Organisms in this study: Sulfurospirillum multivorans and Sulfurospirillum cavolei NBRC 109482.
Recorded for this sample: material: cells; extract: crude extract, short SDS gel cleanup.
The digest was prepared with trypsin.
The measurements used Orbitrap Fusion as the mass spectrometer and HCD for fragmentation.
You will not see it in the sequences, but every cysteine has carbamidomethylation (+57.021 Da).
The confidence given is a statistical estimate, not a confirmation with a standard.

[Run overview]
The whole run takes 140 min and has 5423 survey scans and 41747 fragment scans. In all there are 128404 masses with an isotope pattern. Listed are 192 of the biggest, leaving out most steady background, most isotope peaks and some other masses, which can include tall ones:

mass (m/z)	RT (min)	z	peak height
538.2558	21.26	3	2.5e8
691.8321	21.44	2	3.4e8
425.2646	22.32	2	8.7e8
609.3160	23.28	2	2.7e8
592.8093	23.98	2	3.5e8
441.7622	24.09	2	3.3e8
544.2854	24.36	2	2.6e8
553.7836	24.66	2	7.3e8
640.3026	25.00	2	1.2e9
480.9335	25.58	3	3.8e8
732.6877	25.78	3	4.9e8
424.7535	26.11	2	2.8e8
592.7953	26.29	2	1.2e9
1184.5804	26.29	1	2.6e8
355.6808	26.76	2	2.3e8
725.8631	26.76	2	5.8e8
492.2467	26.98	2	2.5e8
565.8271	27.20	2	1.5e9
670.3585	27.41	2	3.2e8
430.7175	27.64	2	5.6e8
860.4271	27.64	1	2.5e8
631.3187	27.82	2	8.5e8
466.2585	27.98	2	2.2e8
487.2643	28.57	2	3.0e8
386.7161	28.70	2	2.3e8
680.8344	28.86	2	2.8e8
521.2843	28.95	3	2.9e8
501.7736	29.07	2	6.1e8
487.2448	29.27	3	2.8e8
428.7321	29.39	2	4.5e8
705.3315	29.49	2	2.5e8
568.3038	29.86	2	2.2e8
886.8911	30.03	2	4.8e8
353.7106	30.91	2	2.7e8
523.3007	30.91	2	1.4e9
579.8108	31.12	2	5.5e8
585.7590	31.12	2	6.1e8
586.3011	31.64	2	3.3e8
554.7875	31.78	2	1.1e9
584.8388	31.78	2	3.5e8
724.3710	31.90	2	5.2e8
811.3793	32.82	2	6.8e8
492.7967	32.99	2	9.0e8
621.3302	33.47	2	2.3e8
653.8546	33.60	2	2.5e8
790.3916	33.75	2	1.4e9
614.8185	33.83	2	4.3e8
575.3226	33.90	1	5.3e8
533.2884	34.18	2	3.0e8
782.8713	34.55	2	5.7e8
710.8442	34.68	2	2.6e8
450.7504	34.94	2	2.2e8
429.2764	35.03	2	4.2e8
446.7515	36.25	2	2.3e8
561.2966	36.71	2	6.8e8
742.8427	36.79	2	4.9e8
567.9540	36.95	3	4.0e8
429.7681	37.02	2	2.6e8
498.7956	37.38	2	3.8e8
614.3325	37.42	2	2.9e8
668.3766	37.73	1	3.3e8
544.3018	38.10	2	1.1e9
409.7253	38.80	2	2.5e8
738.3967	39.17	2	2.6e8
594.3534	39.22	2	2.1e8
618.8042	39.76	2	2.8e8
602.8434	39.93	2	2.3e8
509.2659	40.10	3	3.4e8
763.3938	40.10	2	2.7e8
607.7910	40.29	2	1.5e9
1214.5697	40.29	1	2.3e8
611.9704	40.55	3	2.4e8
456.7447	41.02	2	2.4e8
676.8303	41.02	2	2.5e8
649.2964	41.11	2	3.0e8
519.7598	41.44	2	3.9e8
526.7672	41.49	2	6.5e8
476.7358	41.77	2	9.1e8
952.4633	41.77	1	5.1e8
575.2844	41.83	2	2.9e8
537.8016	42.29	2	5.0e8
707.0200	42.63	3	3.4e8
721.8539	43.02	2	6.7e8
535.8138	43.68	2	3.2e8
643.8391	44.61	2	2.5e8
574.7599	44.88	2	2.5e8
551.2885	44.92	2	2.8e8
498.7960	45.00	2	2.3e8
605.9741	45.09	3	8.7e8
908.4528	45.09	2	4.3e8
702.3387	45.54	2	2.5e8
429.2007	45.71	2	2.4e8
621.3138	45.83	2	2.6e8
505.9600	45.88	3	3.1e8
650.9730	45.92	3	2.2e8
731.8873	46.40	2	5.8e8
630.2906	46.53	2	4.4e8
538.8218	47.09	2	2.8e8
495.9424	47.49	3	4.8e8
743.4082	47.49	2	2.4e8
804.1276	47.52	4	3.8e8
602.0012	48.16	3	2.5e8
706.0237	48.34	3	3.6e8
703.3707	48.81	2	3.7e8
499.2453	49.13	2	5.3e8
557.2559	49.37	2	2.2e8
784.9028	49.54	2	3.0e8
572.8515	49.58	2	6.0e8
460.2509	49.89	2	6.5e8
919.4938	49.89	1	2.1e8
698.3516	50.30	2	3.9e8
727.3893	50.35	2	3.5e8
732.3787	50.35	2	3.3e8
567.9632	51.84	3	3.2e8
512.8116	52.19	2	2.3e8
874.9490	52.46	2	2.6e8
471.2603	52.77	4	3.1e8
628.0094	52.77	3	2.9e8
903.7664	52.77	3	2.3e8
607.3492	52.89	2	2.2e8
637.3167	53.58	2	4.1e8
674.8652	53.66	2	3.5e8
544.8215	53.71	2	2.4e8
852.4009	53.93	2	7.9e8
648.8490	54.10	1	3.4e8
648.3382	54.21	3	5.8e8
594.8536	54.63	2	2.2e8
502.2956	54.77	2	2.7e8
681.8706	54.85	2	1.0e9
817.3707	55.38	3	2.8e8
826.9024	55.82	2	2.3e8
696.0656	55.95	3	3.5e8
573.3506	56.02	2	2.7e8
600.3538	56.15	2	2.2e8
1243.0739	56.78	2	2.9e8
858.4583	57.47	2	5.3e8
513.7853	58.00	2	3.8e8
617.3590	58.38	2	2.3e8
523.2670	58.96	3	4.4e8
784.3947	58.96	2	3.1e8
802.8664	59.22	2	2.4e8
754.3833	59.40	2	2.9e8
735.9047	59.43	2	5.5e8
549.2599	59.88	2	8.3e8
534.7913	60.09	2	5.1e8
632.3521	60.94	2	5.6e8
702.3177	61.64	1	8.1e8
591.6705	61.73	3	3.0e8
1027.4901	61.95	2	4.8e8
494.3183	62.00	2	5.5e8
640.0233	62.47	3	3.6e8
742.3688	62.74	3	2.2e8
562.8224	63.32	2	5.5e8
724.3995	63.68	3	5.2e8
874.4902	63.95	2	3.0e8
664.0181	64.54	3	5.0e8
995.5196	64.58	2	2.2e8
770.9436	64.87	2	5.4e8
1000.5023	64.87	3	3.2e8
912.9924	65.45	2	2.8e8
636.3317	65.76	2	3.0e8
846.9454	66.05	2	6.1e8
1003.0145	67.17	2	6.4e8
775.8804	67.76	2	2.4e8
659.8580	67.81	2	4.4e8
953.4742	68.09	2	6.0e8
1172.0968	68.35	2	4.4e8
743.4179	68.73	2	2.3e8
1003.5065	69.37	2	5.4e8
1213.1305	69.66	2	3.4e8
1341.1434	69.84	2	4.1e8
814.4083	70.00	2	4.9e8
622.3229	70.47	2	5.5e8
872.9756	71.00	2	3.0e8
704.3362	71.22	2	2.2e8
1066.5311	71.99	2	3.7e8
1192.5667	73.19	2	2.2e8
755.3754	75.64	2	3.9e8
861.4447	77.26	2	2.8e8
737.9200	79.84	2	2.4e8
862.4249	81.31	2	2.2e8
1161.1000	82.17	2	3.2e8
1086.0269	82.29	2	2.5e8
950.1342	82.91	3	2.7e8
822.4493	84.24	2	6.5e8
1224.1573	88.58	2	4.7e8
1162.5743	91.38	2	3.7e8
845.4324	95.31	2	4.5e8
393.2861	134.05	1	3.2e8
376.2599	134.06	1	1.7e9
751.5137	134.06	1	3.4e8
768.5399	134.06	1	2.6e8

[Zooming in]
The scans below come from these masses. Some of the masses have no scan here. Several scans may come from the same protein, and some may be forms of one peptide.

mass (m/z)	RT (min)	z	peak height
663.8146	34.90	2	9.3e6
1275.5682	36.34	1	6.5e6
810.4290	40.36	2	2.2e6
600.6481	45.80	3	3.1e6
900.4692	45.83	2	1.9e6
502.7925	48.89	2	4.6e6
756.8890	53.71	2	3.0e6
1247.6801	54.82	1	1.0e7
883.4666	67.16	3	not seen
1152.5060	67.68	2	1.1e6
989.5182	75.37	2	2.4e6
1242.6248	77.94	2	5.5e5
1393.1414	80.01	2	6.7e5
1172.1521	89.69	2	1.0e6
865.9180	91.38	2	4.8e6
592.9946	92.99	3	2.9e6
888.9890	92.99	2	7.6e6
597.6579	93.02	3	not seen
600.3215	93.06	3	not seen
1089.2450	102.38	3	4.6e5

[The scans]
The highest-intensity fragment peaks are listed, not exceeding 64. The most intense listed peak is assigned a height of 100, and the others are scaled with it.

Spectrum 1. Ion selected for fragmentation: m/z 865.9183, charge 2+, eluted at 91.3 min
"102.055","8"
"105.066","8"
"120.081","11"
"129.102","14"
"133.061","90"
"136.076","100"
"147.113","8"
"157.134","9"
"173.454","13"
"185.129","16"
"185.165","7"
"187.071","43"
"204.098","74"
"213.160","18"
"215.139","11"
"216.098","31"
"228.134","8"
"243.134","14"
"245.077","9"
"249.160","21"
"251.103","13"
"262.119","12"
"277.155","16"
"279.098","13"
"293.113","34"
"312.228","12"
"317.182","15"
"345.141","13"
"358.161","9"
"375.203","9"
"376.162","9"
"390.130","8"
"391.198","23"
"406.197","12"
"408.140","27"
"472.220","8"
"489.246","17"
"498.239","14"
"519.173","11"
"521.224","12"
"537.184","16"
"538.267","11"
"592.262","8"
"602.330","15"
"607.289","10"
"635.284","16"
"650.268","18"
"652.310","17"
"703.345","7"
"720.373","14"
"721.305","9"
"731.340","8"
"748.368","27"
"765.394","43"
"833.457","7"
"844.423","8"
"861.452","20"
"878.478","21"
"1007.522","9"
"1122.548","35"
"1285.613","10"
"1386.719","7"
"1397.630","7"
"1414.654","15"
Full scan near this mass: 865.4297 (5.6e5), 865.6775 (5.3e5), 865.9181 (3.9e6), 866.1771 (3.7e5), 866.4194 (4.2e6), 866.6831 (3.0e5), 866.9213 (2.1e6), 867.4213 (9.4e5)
Fragment annotation:
m/z 133.06: y(1) +N
m/z 204.10: y(2) +A
m/z 317.18: y(3) +L
m/z 277.16: b(2) +YL
m/z 391.20: b(3) +N
m/z 538.27: b(4) +F
m/z 652.31: b(5) +N
m/z 765.39: b(6) +L
m/z 878.48: b(7) +I
m/z 1007.52: b(8) +E
m/z 1122.55: b(9) +D
m/z 1285.61: b(10) +Y
m/z 1414.65: b(11) +E
m/z 187.07: y(2)-NH3
m/z 592.26: y(5)-NH3
m/z 635.28: b(5)-NH3
m/z 748.37: b(6)-NH3
m/z 861.45: b(7)-NH3
m/z 1397.63: b(11)-NH3
m/z 249.16: a(2)
m/z 157.13: internal LA-CO
m/z 185.13: internal LA
m/z 215.14: internal IE-CO
m/z 228.13: internal LN
m/z 243.13: internal IE
m/z 245.08: internal ED
m/z 251.10: internal DY-CO
m/z 262.12: internal NF
m/z 279.10: internal DY
m/z 293.11: internal YE
m/z 358.16: internal IED
m/z 375.20: internal LNF
m/z 376.16: internal NFN
m/z 390.13: internal EDY-H2O
m/z 406.20: internal YEL
m/z 408.14: internal EDY
m/z 489.25: internal LNFN
m/z 521.22: internal IEDY
m/z 537.18: internal EDYE
m/z 102.06: imm(E)
m/z 120.08: imm(F)
m/z 136.08: imm(Y)
Best match: YLNFNLIEDYELAN
Probability correct: 0.99
Source protein: Aconitate hydratase B (acnB, A0AA86AM91)

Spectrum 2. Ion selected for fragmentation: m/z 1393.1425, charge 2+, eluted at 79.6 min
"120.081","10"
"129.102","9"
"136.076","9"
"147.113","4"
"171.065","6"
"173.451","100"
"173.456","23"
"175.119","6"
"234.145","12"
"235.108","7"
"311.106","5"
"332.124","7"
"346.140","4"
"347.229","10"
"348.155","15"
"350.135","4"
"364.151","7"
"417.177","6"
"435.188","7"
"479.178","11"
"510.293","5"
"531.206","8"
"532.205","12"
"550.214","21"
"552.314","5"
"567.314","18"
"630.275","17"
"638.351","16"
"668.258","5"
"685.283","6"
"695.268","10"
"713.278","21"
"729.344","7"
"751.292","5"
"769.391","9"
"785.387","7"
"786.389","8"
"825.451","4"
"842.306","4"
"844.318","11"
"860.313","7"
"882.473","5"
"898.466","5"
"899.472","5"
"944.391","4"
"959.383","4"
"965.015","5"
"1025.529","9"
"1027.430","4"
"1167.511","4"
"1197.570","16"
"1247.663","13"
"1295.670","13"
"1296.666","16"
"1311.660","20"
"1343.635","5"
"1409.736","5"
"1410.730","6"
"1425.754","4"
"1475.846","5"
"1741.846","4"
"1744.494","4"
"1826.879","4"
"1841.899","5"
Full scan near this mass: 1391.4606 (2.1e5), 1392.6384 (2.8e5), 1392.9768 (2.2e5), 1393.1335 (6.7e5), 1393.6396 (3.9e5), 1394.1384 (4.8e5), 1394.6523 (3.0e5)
Fragment annotation: -
Best match: no peptide assigned

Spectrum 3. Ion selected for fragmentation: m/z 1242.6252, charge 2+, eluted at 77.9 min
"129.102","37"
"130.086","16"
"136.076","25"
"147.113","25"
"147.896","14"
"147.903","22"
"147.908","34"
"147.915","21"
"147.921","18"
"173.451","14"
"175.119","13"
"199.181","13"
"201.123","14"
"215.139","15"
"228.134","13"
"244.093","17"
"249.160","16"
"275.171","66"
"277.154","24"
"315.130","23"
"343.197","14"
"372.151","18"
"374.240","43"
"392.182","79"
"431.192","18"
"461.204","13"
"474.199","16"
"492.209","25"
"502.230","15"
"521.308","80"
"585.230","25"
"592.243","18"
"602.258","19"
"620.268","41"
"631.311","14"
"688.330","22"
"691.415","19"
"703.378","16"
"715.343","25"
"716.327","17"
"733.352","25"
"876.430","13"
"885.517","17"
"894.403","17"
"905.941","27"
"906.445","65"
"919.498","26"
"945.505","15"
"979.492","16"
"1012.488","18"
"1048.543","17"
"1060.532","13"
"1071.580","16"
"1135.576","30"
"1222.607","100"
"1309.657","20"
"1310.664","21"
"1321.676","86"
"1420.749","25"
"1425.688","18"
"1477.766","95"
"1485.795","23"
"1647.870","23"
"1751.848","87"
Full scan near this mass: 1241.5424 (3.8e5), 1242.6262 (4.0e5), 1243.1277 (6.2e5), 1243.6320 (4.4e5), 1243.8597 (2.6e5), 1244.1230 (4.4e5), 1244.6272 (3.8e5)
Fragment annotation:
m/z 147.11: y(1) +K
m/z 275.17: y(3) +GA
m/z 374.24: y(4) +V
m/z 521.31: y(5) +F
m/z 691.42: y(7) +GI
m/z 919.50: y(9) +NN
m/z 1048.54: y(10) +E
m/z 1135.58: y(11) +S
m/z 1222.61: y(12) +S
m/z 1321.68: y(13) +V
m/z 1420.75: y(14) +V
m/z 1477.77: y(15) +G
m/z 1647.87: y(17) +GL
m/z 277.15: b(2) +LY
m/z 392.18: b(3) +D
m/z 894.40: b(8)
m/z 129.10: y(1)-H2O
m/z 130.09: y(1)-NH3
m/z 201.12: y(2)-NH3
m/z 249.16: a(2)
m/z 228.13: internal GLG
m/z 244.09: internal EN
m/z 343.20: internal GVVS
m/z 136.08: imm(Y)
Best match: LYDLSMNGLGVVSSENNGIFVGAK
Probability correct: 0.99
Source protein: PilZ domain-containing protein (SMUL_0180, A0AA86AKC1)

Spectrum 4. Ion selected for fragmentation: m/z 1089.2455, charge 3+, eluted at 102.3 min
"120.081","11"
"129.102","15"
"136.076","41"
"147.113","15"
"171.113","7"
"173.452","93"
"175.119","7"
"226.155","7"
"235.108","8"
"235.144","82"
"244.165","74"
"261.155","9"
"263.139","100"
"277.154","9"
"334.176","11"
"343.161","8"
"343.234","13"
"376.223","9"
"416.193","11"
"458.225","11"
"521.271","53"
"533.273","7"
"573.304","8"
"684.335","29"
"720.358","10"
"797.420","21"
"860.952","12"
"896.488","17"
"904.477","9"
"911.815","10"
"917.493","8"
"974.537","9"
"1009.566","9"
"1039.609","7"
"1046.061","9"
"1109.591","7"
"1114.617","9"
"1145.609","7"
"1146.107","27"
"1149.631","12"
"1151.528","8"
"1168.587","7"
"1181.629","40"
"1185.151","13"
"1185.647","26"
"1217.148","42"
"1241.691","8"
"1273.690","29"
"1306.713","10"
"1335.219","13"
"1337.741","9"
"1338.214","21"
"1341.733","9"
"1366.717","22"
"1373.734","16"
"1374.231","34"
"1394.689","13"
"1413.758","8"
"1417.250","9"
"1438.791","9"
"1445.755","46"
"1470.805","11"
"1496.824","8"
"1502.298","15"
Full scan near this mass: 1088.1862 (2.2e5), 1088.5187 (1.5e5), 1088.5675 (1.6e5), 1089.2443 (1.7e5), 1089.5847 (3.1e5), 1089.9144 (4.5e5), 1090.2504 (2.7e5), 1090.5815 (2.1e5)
Fragment annotation:
m/z 147.11: y(1) +K
m/z 244.17: y(2) +P
m/z 343.23: y(3) +V
m/z 1394.69: y(12)
m/z 860.95: y(15)++ +GRL
m/z 917.49: y(16)++ +L
m/z 1146.11: y(20)++
m/z 1181.63: y(21)++ +A
m/z 1217.15: y(22)++ +A
m/z 1273.69: y(23)++ +L
m/z 1338.21: y(24)++ +E
m/z 1373.73: y(25)++ +A
m/z 1417.25: y(26)++ +S
m/z 1445.76: y(27)++ +G
m/z 1502.30: y(28)++ +L
m/z 263.14: b(2) +VY
m/z 376.22: b(3) +L
m/z 720.36: b(7)
m/z 904.48: b(9) +LA
m/z 129.10: y(1)-H2O
m/z 226.16: y(2)-H2O
m/z 1149.63: y(21)-CH4SO++
m/z 1185.15: y(22)-CH4SO++
m/z 1241.69: y(23)-CH4SO++
m/z 1341.73: y(25)-CH4SO++
m/z 1413.76: y(27)-CH4SO++
m/z 573.30: b(6)-H2O
m/z 235.14: a(2)
m/z 171.11: internal LG
m/z 277.15: internal YL
m/z 334.18: internal YLG
m/z 416.19: internal AALC
m/z 136.08: imm(Y)
m/z 1185.65: y(22)-CH4SO++ isotope
m/z 1374.23: y(25)++ isotope
Best match: VYLGSAELAALCALLGRLPSVEEYM(ox)SLVPK
Probability correct: 0.99
Source protein: Aconitate hydratase B (acnB, A0AA86AM91)

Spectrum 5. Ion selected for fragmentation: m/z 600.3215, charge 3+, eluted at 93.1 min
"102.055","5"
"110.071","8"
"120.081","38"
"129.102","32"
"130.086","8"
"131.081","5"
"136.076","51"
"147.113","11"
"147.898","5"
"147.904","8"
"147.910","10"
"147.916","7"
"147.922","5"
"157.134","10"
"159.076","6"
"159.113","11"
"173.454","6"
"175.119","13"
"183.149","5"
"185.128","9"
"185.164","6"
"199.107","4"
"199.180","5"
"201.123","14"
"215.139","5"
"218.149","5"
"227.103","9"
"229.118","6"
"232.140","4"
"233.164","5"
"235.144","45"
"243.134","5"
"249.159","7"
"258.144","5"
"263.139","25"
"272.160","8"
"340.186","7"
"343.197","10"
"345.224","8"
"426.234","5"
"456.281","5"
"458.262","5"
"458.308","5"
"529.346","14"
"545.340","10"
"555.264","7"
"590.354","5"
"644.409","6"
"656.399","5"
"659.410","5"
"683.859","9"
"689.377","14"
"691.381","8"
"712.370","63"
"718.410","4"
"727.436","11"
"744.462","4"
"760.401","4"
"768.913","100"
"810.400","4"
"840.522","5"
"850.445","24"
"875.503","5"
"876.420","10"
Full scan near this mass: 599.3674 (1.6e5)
Relative to scan 4, the neutral mass is about 1466.77 Da lighter. The peaks in common include scan 4's b(2). Moved by the same mass, divided by the ion's charge: scan 4's y(26)++ to 683.86 (y(13)++ here), y(27)++ to 712.37 (y(14)++ here), y(28)++ to 768.91 (y(15)++ here).
Fragment annotation:
m/z 175.12: y(1) +R
m/z 232.14: y(2) +G
m/z 345.22: y(3) +L
m/z 458.31: y(4) +L
m/z 529.35: y(5) +A
m/z 689.38: y(6) +C
m/z 683.86: y(13)++
m/z 712.37: y(14)++ +G
m/z 768.91: y(15)++ +L
m/z 850.45: y(16)++ +Y
m/z 263.14: b(2) +VY
m/z 760.40: y(15)-NH3++
m/z 235.14: a(2)
m/z 131.08: internal SA-CO
m/z 157.13: internal LA-CO
m/z 159.08: internal SA
m/z 185.13: internal LA
m/z 258.14: internal LGS
m/z 136.08: imm(Y)
Best match: VYLGSAELAALCALLGR with a sodium ion in place of a proton (+21.982 Da) (unlocalised)
Probability correct: 0.90
Source protein: Aconitate hydratase B (acnB, A0AA86AM91)

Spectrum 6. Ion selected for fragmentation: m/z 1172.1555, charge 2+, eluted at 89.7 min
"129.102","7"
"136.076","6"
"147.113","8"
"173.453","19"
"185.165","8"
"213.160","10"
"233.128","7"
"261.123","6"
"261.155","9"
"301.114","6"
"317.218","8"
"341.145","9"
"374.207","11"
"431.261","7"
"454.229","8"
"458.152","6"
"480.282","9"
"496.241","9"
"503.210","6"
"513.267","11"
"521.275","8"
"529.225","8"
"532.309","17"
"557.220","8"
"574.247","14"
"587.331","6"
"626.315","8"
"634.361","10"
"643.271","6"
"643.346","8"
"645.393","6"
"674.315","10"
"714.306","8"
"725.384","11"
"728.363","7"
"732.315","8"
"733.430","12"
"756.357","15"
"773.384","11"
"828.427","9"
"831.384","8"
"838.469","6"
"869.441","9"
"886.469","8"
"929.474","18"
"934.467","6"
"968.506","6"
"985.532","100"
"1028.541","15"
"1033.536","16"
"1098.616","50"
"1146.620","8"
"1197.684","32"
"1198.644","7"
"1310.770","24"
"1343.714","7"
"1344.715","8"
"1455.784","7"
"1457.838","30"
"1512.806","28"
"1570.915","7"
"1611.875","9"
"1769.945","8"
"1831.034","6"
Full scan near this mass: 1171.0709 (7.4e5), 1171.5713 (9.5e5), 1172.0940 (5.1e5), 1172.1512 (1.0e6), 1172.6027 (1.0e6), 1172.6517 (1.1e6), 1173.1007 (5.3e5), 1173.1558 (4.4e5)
Fragment annotation:
m/z 147.11: y(1) +K
m/z 261.16: y(2) +N
m/z 431.26: y(4) +AV
m/z 532.31: y(5) +T
m/z 645.39: y(6) +I
m/z 985.53: y(9) +PNE
m/z 1098.62: y(10) +I
m/z 1197.68: y(11) +V
m/z 1310.77: y(12) +L
m/z 1457.84: y(13) +F
m/z 1570.92: y(14) +L
m/z 1831.03: y(16) +PY
m/z 213.16: b(2) +IV
m/z 513.27: b(5) +ADN
m/z 773.38: b(7) +PY
m/z 886.47: b(8) +L
m/z 1033.54: b(9) +F
m/z 1146.62: b(10) +L
m/z 129.10: y(1)-H2O
m/z 968.51: y(9)-NH3
m/z 496.24: b(5)-NH3
m/z 756.36: b(7)-NH3
m/z 869.44: b(8)-NH3
m/z 185.17: a(2)
m/z 233.13: internal PY-CO
m/z 261.12: internal PY
m/z 301.11: internal ADN
m/z 341.15: internal PNE
m/z 374.21: internal PYL
m/z 454.23: internal IPNE
m/z 521.28: internal PYLF
m/z 626.32: internal PNEITA
m/z 634.36: internal PYLFL
m/z 733.43: internal PYLFLV
m/z 136.08: imm(Y)
Best match: IVADNPYLFLVIPNEITAVNK
Probability correct: 0.99
Source protein: Peptide uptake transporter (PepT) family, periplasmic peptide-binding protein (SMUL_2634, A0AA86E0L2)

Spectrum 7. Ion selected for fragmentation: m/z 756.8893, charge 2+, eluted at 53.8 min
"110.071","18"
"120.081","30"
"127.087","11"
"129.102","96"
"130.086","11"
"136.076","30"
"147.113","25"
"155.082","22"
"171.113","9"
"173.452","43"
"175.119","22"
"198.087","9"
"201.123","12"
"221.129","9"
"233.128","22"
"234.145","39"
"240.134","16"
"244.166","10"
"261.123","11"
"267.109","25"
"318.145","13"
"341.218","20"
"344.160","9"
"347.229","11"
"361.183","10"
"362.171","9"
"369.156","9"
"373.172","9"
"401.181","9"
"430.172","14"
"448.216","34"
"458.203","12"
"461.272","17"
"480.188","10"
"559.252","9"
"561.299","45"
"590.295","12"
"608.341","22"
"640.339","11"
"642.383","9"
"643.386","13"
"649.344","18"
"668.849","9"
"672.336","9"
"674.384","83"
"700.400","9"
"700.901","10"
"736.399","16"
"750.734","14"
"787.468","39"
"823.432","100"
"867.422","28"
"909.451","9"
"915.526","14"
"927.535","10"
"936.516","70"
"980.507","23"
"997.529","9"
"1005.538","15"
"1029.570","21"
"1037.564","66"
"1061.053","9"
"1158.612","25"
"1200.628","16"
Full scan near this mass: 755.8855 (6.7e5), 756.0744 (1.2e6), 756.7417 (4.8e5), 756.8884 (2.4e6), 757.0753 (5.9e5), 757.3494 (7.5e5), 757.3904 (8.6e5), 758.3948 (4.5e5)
Fragment annotation:
m/z 147.11: y(1) +K
m/z 234.15: y(2) +S
m/z 347.23: y(3) +I
m/z 461.27: y(4) +N
m/z 608.34: y(5) +F
m/z 736.40: y(6) +Q
m/z 823.43: y(7) +S
m/z 936.52: y(8) +L
m/z 1037.56: y(9) +T
m/z 1200.63: y(10) +Y
m/z 649.34: y(11)++ +P
m/z 129.10: y(1)-H2O
m/z 130.09: y(1)-NH3
m/z 640.34: y(11)-H2O++
m/z 668.85: y(12)-H2O++
m/z 198.09: b(3)-H2O
m/z 458.20: b(5)-H2O
m/z 559.25: b(6)-H2O
m/z 672.34: b(7)-H2O
m/z 318.15: internal GPY
m/z 344.16: internal PYT-H2O
m/z 362.17: internal PYT
m/z 120.08: imm(F)
m/z 136.08: imm(Y)
Best match: GTGPYTLSQFNISK
Probability correct: 0.99
Source protein: Peptide uptake transporter (PepT) family, periplasmic peptide-binding protein (SMUL_2634, A0AA86E0L2)

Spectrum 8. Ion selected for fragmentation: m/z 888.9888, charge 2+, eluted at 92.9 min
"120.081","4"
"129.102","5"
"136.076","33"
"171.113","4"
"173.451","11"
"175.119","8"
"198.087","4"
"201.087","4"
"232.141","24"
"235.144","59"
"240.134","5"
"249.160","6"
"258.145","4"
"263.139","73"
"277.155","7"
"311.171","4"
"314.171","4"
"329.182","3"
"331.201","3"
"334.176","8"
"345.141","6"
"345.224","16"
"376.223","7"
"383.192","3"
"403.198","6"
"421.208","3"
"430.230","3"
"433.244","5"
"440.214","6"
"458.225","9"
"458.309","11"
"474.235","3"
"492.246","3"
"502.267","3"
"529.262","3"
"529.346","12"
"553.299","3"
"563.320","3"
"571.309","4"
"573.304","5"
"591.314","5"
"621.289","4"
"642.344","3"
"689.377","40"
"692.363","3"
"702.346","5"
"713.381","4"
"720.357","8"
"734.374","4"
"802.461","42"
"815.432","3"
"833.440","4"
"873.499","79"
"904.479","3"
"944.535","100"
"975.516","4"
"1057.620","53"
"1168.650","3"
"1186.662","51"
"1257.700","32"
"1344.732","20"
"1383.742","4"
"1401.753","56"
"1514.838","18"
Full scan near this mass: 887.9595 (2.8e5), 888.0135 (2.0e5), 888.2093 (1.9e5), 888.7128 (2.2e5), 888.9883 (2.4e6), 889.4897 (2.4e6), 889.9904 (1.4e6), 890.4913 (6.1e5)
Compared with scan 5, the neutral mass is about 21.98 Da lighter. Recurring here: that scan's b(2), y(1), y(2), y(3), y(4), y(5) and y(6).
Fragment annotation:
m/z 175.12: y(1) +R
m/z 232.14: y(2) +G
m/z 345.22: y(3) +L
m/z 458.31: y(4) +L
m/z 529.35: y(5) +A
m/z 689.38: y(6) +C
m/z 802.46: y(7) +L
m/z 873.50: y(8) +A
m/z 944.54: y(9) +A
m/z 1057.62: y(10) +L
m/z 1186.66: y(11) +E
m/z 1257.70: y(12) +A
m/z 1344.73: y(13) +S
m/z 1401.75: y(14) +G
m/z 1514.84: y(15) +L
m/z 263.14: b(2) +VY
m/z 376.22: b(3) +L
m/z 433.24: b(4) +G
m/z 591.31: b(6) +SA
m/z 720.36: b(7) +E
m/z 833.44: b(8) +L
m/z 904.48: b(9) +A
m/z 975.52: b(10) +A
m/z 1168.65: y(11)-H2O
m/z 1383.74: y(14)-H2O
m/z 502.27: b(5)-H2O
m/z 573.30: b(6)-H2O
m/z 702.35: b(7)-H2O
m/z 815.43: b(8)-H2O
m/z 235.14: a(2)
m/z 563.32: a(6)
m/z 692.36: a(7)
m/z 171.11: internal LG
m/z 201.09: internal AE
m/z 240.13: internal LGS-H2O
m/z 249.16: internal YL-CO
m/z 258.15: internal LGS
m/z 277.16: internal YL
m/z 314.17: internal AEL
m/z 329.18: internal LGSA
m/z 334.18: internal YLG
m/z 345.14: internal GSAE
m/z 421.21: internal YLGS
m/z 136.08: imm(Y)
Best match: VYLGSAELAALCALLGR
Probability correct: 0.99
Source protein: Aconitate hydratase B (acnB, A0AA86AM91)

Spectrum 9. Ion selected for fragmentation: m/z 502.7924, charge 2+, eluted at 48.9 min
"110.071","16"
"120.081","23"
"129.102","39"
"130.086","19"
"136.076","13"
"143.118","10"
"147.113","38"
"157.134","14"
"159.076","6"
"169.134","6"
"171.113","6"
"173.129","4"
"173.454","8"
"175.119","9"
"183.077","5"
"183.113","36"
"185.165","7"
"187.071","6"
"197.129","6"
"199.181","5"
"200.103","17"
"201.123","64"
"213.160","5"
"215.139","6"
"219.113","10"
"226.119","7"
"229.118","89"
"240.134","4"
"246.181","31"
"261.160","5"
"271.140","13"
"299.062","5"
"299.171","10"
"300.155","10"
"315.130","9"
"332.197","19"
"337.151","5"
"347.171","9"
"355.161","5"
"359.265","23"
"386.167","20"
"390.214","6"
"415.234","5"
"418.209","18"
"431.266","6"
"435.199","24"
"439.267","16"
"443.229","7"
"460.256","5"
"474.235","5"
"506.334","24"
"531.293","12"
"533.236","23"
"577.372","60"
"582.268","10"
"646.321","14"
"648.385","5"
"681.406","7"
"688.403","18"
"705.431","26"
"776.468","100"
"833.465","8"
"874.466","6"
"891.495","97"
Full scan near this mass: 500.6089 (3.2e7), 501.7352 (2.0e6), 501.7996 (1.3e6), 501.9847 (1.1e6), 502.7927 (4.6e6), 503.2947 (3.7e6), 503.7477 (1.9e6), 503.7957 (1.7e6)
Fragment annotation:
m/z 147.11: y(1) +K
m/z 246.18: y(2) +V
m/z 359.27: y(3) +I
m/z 506.33: y(4) +F
m/z 577.37: y(5) +A
m/z 705.43: y(6) +Q
m/z 776.47: y(7) +A
m/z 891.50: y(8) +D
m/z 229.12: b(2) +LD
m/z 300.16: b(3) +A
m/z 646.32: b(6) +QAF
m/z 129.10: y(1)-H2O
m/z 130.09: y(1)-NH3
m/z 688.40: y(6)-NH3
m/z 874.47: y(8)-NH3
m/z 201.12: a(2)
m/z 159.08: internal DA-CO
m/z 185.17: internal IV-CO
m/z 187.07: internal DA
m/z 200.10: internal AQ
m/z 213.16: internal IV
m/z 219.11: internal AF
m/z 261.16: internal FI
m/z 271.14: internal AQA
m/z 315.13: internal DAQ
m/z 332.20: internal AFI
m/z 347.17: internal QAF
m/z 386.17: internal DAQA
m/z 418.21: internal AQAF
m/z 431.27: internal AFIV
m/z 460.26: internal QAFI
m/z 120.08: imm(F)
Best match: LDAQAFIVK
Probability correct: 0.99
Source protein: PilZ domain-containing protein (SMUL_0180, A0AA86AKC1)

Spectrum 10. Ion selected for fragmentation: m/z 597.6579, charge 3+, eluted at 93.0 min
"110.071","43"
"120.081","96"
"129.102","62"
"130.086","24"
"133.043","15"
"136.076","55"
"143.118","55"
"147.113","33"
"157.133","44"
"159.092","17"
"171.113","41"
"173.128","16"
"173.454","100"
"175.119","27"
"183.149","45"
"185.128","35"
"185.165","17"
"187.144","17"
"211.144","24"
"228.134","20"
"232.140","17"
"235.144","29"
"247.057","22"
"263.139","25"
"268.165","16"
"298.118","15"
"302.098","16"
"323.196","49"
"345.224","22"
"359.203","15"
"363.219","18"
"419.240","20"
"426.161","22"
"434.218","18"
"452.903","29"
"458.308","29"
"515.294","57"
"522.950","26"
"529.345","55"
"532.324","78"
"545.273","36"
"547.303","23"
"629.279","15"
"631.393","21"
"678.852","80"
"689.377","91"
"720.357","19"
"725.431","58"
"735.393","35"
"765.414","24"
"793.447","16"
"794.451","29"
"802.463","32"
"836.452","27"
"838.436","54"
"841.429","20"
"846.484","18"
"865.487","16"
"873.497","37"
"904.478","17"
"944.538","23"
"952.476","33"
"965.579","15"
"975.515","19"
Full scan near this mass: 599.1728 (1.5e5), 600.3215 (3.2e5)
Fragment annotation:
m/z 175.12: y(1) +R
m/z 419.24: y(3) +FP
m/z 532.32: y(4) +I
m/z 631.39: y(5) +V
m/z 846.48: y(7) +NT
m/z 171.11: b(2) +AV
m/z 515.29: y(4)-NH3
m/z 143.12: a(2)
m/z 120.08: imm(F)
m/z 159.09: imm(W)
Best match: AVEWQAFLNTVIFPR
Probability correct: 0.90
Source protein: Peptide uptake transporter (PepT) family, periplasmic peptide-binding protein (SMUL_2634, A0AA86E0L2)

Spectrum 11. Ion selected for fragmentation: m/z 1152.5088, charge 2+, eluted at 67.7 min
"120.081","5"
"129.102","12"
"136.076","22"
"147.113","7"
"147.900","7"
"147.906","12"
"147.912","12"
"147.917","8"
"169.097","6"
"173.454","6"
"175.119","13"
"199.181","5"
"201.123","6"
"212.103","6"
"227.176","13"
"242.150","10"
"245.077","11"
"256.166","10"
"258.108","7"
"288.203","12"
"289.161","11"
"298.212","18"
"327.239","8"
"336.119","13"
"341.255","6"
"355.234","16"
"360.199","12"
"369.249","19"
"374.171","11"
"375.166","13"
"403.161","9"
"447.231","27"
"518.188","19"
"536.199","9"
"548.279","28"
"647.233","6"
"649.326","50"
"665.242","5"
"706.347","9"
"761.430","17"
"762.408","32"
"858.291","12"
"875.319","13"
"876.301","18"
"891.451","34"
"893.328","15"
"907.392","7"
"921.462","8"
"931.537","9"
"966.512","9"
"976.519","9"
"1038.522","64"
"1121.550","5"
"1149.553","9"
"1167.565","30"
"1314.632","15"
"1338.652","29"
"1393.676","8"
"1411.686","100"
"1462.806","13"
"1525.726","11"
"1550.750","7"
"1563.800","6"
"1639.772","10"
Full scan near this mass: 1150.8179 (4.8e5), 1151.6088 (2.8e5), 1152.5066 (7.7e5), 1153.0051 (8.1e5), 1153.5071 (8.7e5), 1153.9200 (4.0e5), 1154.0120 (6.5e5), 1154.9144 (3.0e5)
Fragment annotation:
m/z 175.12: y(1) +R
m/z 289.16: y(2) +N
m/z 360.20: y(3) +A
m/z 447.23: y(4) +S
m/z 548.28: y(5) +T
m/z 649.33: y(6) +T
m/z 762.41: y(7) +L
m/z 891.45: y(8) +E
m/z 1038.52: y(9) +F
m/z 1167.57: y(10) +E
m/z 1314.63: y(11) +F
m/z 1411.69: y(12) +P
m/z 706.35: y(12)++
m/z 1525.73: y(13) +N
m/z 1639.77: y(14) +N
m/z 258.11: b(3) +EAG
m/z 536.20: b(5) +YD
m/z 665.24: b(6) +E
m/z 893.33: b(8) +NN
m/z 1149.55: y(10)-H2O
m/z 1393.68: y(12)-H2O
m/z 403.16: b(4)-H2O
m/z 518.19: b(5)-H2O
m/z 647.23: b(6)-H2O
m/z 875.32: b(8)-H2O
m/z 876.30: b(8)-NH3
m/z 212.10: internal NP
m/z 245.08: internal DE
m/z 336.12: internal GYD
m/z 374.17: internal PFE
m/z 120.08: imm(F)
m/z 136.08: imm(Y)
Best match: EAGYDENNPFEFELTTSANR
Probability correct: 0.99
Source protein: Peptide uptake transporter (PepT) family, periplasmic peptide-binding protein (SMUL_2634, A0AA86E0L2)

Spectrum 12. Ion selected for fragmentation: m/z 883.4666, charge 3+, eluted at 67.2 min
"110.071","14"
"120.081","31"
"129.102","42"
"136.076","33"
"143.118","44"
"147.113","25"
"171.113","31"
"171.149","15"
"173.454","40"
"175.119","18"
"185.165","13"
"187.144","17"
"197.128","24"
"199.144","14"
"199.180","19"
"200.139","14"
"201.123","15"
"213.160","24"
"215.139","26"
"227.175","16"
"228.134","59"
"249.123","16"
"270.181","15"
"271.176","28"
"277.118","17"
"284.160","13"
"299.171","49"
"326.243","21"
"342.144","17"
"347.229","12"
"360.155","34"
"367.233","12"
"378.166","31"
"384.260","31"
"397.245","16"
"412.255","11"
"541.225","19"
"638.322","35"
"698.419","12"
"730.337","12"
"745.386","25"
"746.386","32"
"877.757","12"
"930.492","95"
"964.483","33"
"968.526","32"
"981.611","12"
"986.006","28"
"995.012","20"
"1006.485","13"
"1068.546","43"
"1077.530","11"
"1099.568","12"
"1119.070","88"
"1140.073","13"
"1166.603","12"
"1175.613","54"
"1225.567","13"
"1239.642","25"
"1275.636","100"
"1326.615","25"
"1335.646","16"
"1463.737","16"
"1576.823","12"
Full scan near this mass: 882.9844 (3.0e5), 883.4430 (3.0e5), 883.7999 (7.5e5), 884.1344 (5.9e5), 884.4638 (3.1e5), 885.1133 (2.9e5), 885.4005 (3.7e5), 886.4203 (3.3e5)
Fragment annotation:
m/z 147.11: y(1) +K
m/z 347.23: y(3) +SL
m/z 698.42: y(6) +HTL
m/z 1335.65: y(11)
m/z 1463.74: y(12) +K
m/z 1576.82: y(13) +I
m/z 930.49: y(16)++ +PSV
m/z 995.01: y(17)++ +E
m/z 1068.55: y(18)++ +F
m/z 1119.07: y(19)++ +T
m/z 1175.61: y(20)++ +L
m/z 1239.64: y(22)++ +GA
m/z 171.11: b(2) +GL
m/z 228.13: b(3) +G
m/z 299.17: b(4) +A
m/z 412.26: b(5) +L
m/z 129.10: y(1)-H2O
m/z 986.01: y(17)-H2O++
m/z 1166.60: y(20)-H2O++
m/z 143.12: a(2)
m/z 200.14: a(3)
m/z 271.18: a(4)
m/z 384.26: a(5)
m/z 185.17: internal VI-CO
m/z 187.14: internal LT-CO
m/z 197.13: internal LT-H2O
m/z 201.12: internal LS
m/z 213.16: internal VI
m/z 215.14: internal LT
m/z 249.12: internal TF
m/z 277.12: internal FE
m/z 284.16: internal PSV
m/z 360.16: internal TFE-H2O
m/z 378.17: internal TFE
m/z 397.25: internal PSVI
m/z 110.07: imm(H)
m/z 120.08: imm(F)
m/z 136.08: imm(Y)
Best match: GLGALTFEPSVIKEDYTEHTLSLK
Probability correct: 0.99
Source protein: HipA domain-containing protein (SMUL_0082, A0AA86AJ34)

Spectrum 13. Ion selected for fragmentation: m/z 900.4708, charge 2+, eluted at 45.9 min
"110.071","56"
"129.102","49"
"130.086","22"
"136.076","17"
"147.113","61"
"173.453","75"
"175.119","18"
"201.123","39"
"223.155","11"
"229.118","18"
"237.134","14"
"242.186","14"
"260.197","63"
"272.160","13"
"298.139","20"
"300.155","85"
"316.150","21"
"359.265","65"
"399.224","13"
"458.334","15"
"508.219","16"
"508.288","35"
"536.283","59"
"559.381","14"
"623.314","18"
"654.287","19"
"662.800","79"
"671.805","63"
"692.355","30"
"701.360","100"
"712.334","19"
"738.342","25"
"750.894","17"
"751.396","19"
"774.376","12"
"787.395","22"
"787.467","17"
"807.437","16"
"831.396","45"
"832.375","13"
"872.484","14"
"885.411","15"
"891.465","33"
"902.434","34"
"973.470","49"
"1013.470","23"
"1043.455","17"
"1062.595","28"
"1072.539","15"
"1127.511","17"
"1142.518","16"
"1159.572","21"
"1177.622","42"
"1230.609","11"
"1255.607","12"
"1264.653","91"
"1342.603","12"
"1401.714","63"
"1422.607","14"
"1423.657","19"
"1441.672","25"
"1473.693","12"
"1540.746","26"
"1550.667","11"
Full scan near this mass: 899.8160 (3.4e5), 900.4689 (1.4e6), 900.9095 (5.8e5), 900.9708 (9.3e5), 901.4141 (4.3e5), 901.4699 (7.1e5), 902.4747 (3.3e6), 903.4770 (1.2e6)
Fragment annotation:
m/z 147.11: y(1) +K
m/z 260.20: y(2) +L
m/z 359.27: y(3) +V
m/z 458.33: y(4) +V
m/z 559.38: y(5) +T
m/z 787.47: y(7) +NN
m/z 1062.60: y(9) +FQ
m/z 1177.62: y(10) +D
m/z 1264.65: y(11) +S
m/z 1401.71: y(12) +H
m/z 701.36: y(12)++
m/z 750.89: y(13)++ +V
m/z 807.44: y(14)++ +I
m/z 300.16: b(3) +ADI
m/z 399.22: b(4) +V
m/z 536.28: b(5) +H
m/z 623.31: b(6) +S
m/z 738.34: b(7) +D
m/z 885.41: b(8) +F
m/z 1013.47: b(9) +Q
m/z 1127.51: b(10) +N
m/z 1342.60: b(12) +NT
m/z 671.81: b(12)++
m/z 1441.67: b(13) +V
m/z 1540.75: b(14) +V
m/z 129.10: y(1)-H2O
m/z 130.09: y(1)-NH3
m/z 242.19: y(2)-H2O
m/z 692.36: y(12)-H2O++
m/z 662.80: b(12)-H2O++
m/z 1423.66: b(13)-H2O
m/z 712.33: b(13)-H2O++
m/z 272.16: a(3)
m/z 508.29: a(5)
m/z 891.47: precursor-H2O++
m/z 201.12: internal TV
m/z 229.12: internal DI
m/z 237.13: internal VH
m/z 110.07: imm(H)
m/z 751.40: y(13)++ isotope
Best match: ADIVHSDFQNNTVVLK
Probability correct: 0.99
Source protein: PilZ domain-containing protein (SMUL_0180, A0AA86AKC1)

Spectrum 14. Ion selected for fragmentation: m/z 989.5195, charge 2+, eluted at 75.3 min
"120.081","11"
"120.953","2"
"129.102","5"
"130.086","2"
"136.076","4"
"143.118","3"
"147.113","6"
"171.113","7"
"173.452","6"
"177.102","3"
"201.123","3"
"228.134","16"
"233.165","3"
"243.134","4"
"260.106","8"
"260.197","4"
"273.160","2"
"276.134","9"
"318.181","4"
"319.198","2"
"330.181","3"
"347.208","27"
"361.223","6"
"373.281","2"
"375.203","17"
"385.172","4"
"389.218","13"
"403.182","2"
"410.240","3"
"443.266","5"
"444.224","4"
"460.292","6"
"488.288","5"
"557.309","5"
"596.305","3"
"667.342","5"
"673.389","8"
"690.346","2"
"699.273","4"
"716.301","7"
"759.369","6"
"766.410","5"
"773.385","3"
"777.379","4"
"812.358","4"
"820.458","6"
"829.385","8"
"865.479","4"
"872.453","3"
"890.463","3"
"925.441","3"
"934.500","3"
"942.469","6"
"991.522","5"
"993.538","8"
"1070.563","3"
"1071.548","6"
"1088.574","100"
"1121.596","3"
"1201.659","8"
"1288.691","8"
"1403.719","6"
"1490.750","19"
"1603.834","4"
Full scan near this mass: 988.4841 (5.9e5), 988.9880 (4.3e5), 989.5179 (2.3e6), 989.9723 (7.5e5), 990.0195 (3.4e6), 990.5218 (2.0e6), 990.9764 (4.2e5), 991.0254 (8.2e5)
Fragment annotation:
m/z 147.11: y(1) +K
m/z 260.20: y(2) +L
m/z 373.28: y(3) +I
m/z 673.39: y(6) +GNE
m/z 820.46: y(7) +F
m/z 934.50: y(8) +N
m/z 991.52: y(9) +G
m/z 1088.57: y(10) +P
m/z 1201.66: y(11) +L
m/z 1288.69: y(12) +S
m/z 1403.72: y(13) +D
m/z 1490.75: y(14) +S
m/z 1603.83: y(15) +I
m/z 171.11: b(2) +VA
m/z 228.13: b(3) +G
m/z 375.20: b(4) +F
m/z 488.29: b(5) +I
m/z 690.35: b(7) +SD
m/z 777.38: b(8) +S
m/z 890.46: b(9) +L
m/z 129.10: y(1)-H2O
m/z 130.09: y(1)-NH3
m/z 1070.56: y(10)-H2O
m/z 1071.55: y(10)-NH3
m/z 557.31: b(6)-H2O
m/z 759.37: b(8)-H2O
m/z 872.45: b(9)-H2O
m/z 143.12: a(2)
m/z 347.21: a(4)
m/z 460.29: a(5)
m/z 201.12: internal IS
m/z 243.13: internal EI
m/z 276.13: internal AGF
m/z 318.18: internal GFI
m/z 389.22: internal AGFI
m/z 403.18: internal ISDS
m/z 120.08: imm(F)
Best match: VAGFISDSLPGNFGNEILK
Probability correct: 0.99
Source protein: HipA domain-containing protein (SMUL_0082, A0AA86AJ34)

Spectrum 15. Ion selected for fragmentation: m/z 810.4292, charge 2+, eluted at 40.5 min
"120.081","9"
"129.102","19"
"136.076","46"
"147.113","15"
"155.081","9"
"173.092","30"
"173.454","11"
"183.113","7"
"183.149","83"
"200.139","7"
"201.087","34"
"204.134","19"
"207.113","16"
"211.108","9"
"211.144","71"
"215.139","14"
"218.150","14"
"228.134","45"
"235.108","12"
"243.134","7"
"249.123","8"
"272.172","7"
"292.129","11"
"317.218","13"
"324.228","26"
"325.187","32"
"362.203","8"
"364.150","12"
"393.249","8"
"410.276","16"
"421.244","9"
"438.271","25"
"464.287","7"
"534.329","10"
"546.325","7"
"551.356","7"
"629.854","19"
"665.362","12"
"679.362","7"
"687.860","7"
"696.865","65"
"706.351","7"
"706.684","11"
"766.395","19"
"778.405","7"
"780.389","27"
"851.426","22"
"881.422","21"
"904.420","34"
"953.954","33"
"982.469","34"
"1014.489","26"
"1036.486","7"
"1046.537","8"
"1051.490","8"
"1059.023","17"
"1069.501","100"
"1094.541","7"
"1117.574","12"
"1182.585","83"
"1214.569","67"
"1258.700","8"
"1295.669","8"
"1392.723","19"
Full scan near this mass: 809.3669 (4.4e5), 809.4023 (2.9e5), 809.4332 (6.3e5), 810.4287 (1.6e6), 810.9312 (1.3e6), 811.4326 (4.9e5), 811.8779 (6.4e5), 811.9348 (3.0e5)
Fragment annotation:
m/z 147.11: y(1) +K
m/z 218.15: y(2) +A
m/z 317.22: y(3) +V
m/z 679.36: y(7)
m/z 766.40: y(8) +S
m/z 881.42: y(9) +D
m/z 982.47: y(10) +T
m/z 1069.50: y(11) +S
m/z 1182.59: y(12) +L
m/z 1295.67: y(13) +I
m/z 1392.72: y(14) +P
m/z 696.87: y(14)++
m/z 228.13: b(2) +LN
m/z 325.19: b(3) +P
m/z 438.27: b(4) +I
m/z 551.36: b(5) +L
m/z 129.10: y(1)-H2O
m/z 1051.49: y(11)-H2O
m/z 687.86: y(14)-H2O++
m/z 211.11: b(2)-NH3
m/z 421.24: b(4)-NH3
m/z 534.33: b(5)-NH3
m/z 200.14: a(2)
m/z 410.28: a(4)
m/z 183.15: internal PI-CO
m/z 211.14: internal PI
m/z 324.23: internal PIL
Best match: LNPILSTDSSSSTVAK
Probability correct: 0.99
Source protein: Peptide uptake transporter (PepT) family, periplasmic peptide-binding protein (SMUL_2634, A0AA86E0L2)

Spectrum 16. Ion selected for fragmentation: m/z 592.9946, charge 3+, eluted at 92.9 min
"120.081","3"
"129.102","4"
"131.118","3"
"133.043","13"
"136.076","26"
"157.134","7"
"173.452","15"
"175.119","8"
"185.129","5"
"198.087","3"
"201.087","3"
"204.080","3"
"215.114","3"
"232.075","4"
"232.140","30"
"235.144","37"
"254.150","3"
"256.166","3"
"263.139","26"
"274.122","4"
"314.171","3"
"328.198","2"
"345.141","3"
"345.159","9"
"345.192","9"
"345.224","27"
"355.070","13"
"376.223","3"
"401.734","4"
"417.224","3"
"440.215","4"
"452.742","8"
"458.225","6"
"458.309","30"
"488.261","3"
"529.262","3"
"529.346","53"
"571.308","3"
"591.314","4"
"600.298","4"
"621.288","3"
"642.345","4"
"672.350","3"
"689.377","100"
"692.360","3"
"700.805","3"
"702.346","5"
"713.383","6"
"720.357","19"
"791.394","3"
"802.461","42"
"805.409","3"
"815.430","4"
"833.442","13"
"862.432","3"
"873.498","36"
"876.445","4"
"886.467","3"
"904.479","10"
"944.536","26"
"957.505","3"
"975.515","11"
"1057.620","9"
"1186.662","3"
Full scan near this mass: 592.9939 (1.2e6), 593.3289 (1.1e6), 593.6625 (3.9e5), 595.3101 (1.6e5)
The same neutral mass as scan 8, at another charge and at about the same time. Shared peaks include scan 8's y(4), y(5), y(6), y(7), y(8), y(9), y(10) and y(11).
Fragment annotation:
m/z 175.12: y(1) +R
m/z 232.14: y(2) +G
m/z 345.22: y(3) +L
m/z 458.31: y(4) +L
m/z 529.35: y(5) +A
m/z 689.38: y(6) +C
m/z 345.19: y(6)++
m/z 802.46: y(7) +L
m/z 401.73: y(7)++
m/z 873.50: y(8) +A
m/z 944.54: y(9) +A
m/z 1057.62: y(10) +L
m/z 1186.66: y(11) +E
m/z 263.14: b(2) +VY
m/z 376.22: b(3) +L
m/z 591.31: b(6) +GSA
m/z 720.36: b(7) +E
m/z 833.44: b(8) +L
m/z 904.48: b(9) +A
m/z 975.52: b(10) +A
m/z 215.11: y(2)-NH3
m/z 328.20: y(3)-NH3
m/z 672.35: y(6)-NH3
m/z 702.35: b(7)-H2O
m/z 815.43: b(8)-H2O
m/z 886.47: b(9)-H2O
m/z 957.51: b(10)-H2O
m/z 235.14: a(2)
m/z 692.36: a(7)
m/z 157.13: internal LA-CO
m/z 185.13: internal LA
m/z 201.09: internal AE
m/z 204.08: internal CA-CO
m/z 232.08: internal CA
m/z 256.17: internal LAA
m/z 274.12: internal LC
m/z 314.17: internal AEL
m/z 345.14: internal GSAE
m/z 345.16: internal ALC
m/z 133.04: imm(C(cam))
m/z 136.08: imm(Y)
Best match: VYLGSAELAALCALLGR
Probability correct: 0.99
Source protein: Aconitate hydratase B (acnB, A0AA86AM91)

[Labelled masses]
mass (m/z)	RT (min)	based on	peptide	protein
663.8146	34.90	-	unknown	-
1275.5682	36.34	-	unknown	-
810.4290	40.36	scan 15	LNPILSTDSSSSTVAK	Peptide uptake transporter (PepT) family, periplasmic peptide-binding protein (A0AA86E0L2)
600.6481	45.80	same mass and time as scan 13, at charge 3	ADIVHSDFQNNTVVLK	PilZ domain-containing protein (A0AA86AKC1)
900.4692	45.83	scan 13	ADIVHSDFQNNTVVLK	PilZ domain-containing protein (A0AA86AKC1)
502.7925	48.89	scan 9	LDAQAFIVK	PilZ domain-containing protein (A0AA86AKC1)
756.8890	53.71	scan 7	GTGPYTLSQFNISK	Peptide uptake transporter (PepT) family, periplasmic peptide-binding protein (A0AA86E0L2)
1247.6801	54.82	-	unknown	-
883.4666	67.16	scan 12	GLGALTFEPSVIKEDYTEHTLSLK	HipA domain-containing protein (A0AA86AJ34)
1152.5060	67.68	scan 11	EAGYDENNPFEFELTTSANR	Peptide uptake transporter (PepT) family, periplasmic peptide-binding protein (A0AA86E0L2)
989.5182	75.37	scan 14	VAGFISDSLPGNFGNEILK	HipA domain-containing protein (A0AA86AJ34)
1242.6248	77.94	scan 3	LYDLSMNGLGVVSSENNGIFVGAK	PilZ domain-containing protein (A0AA86AKC1)
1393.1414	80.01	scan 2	unknown	-
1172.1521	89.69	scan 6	IVADNPYLFLVIPNEITAVNK	Peptide uptake transporter (PepT) family, periplasmic peptide-binding protein (A0AA86E0L2)
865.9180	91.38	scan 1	YLNFNLIEDYELAN	acnB
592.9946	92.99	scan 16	VYLGSAELAALCALLGR	acnB
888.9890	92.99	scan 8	VYLGSAELAALCALLGR	acnB
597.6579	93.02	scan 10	AVEWQAFLNTVIFPR	Peptide uptake transporter (PepT) family, periplasmic peptide-binding protein (A0AA86E0L2)
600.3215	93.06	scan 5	VYLGSAELAALCALLGR with a sodium ion in place of a proton (+21.982 Da) (unlocalised)	acnB
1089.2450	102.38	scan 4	VYLGSAELAALCALLGRLPSVEEYM(ox)SLVPK	acnB

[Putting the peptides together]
- Scans 1, 4, 5, 8 and 16: 3 peptides of Aconitate hydratase B (acnB, A0AA86AM91). These scans cover residues 798-827 and 839-852 of its 852 residues.
- Scans 3, 9 and 13: 3 peptides of PilZ domain-containing protein (SMUL_0180, A0AA86AKC1). These scans cover residues 211-219, 229-244 and 284-307 of its 384 residues.
- Scans 6, 7, 10, 11 and 15: 5 peptides of Peptide uptake transporter (PepT) family, periplasmic peptide-binding protein (SMUL_2634, A0AA86E0L2). These scans cover residues 31-46, 174-187, 332-351, 373-387 and 455-475 of its 497 residues.
- Scans 12 and 14: 2 peptides of HipA domain-containing protein (SMUL_0082, A0AA86AJ34). These scans cover residues 58-76 and 100-123 of its 413 residues.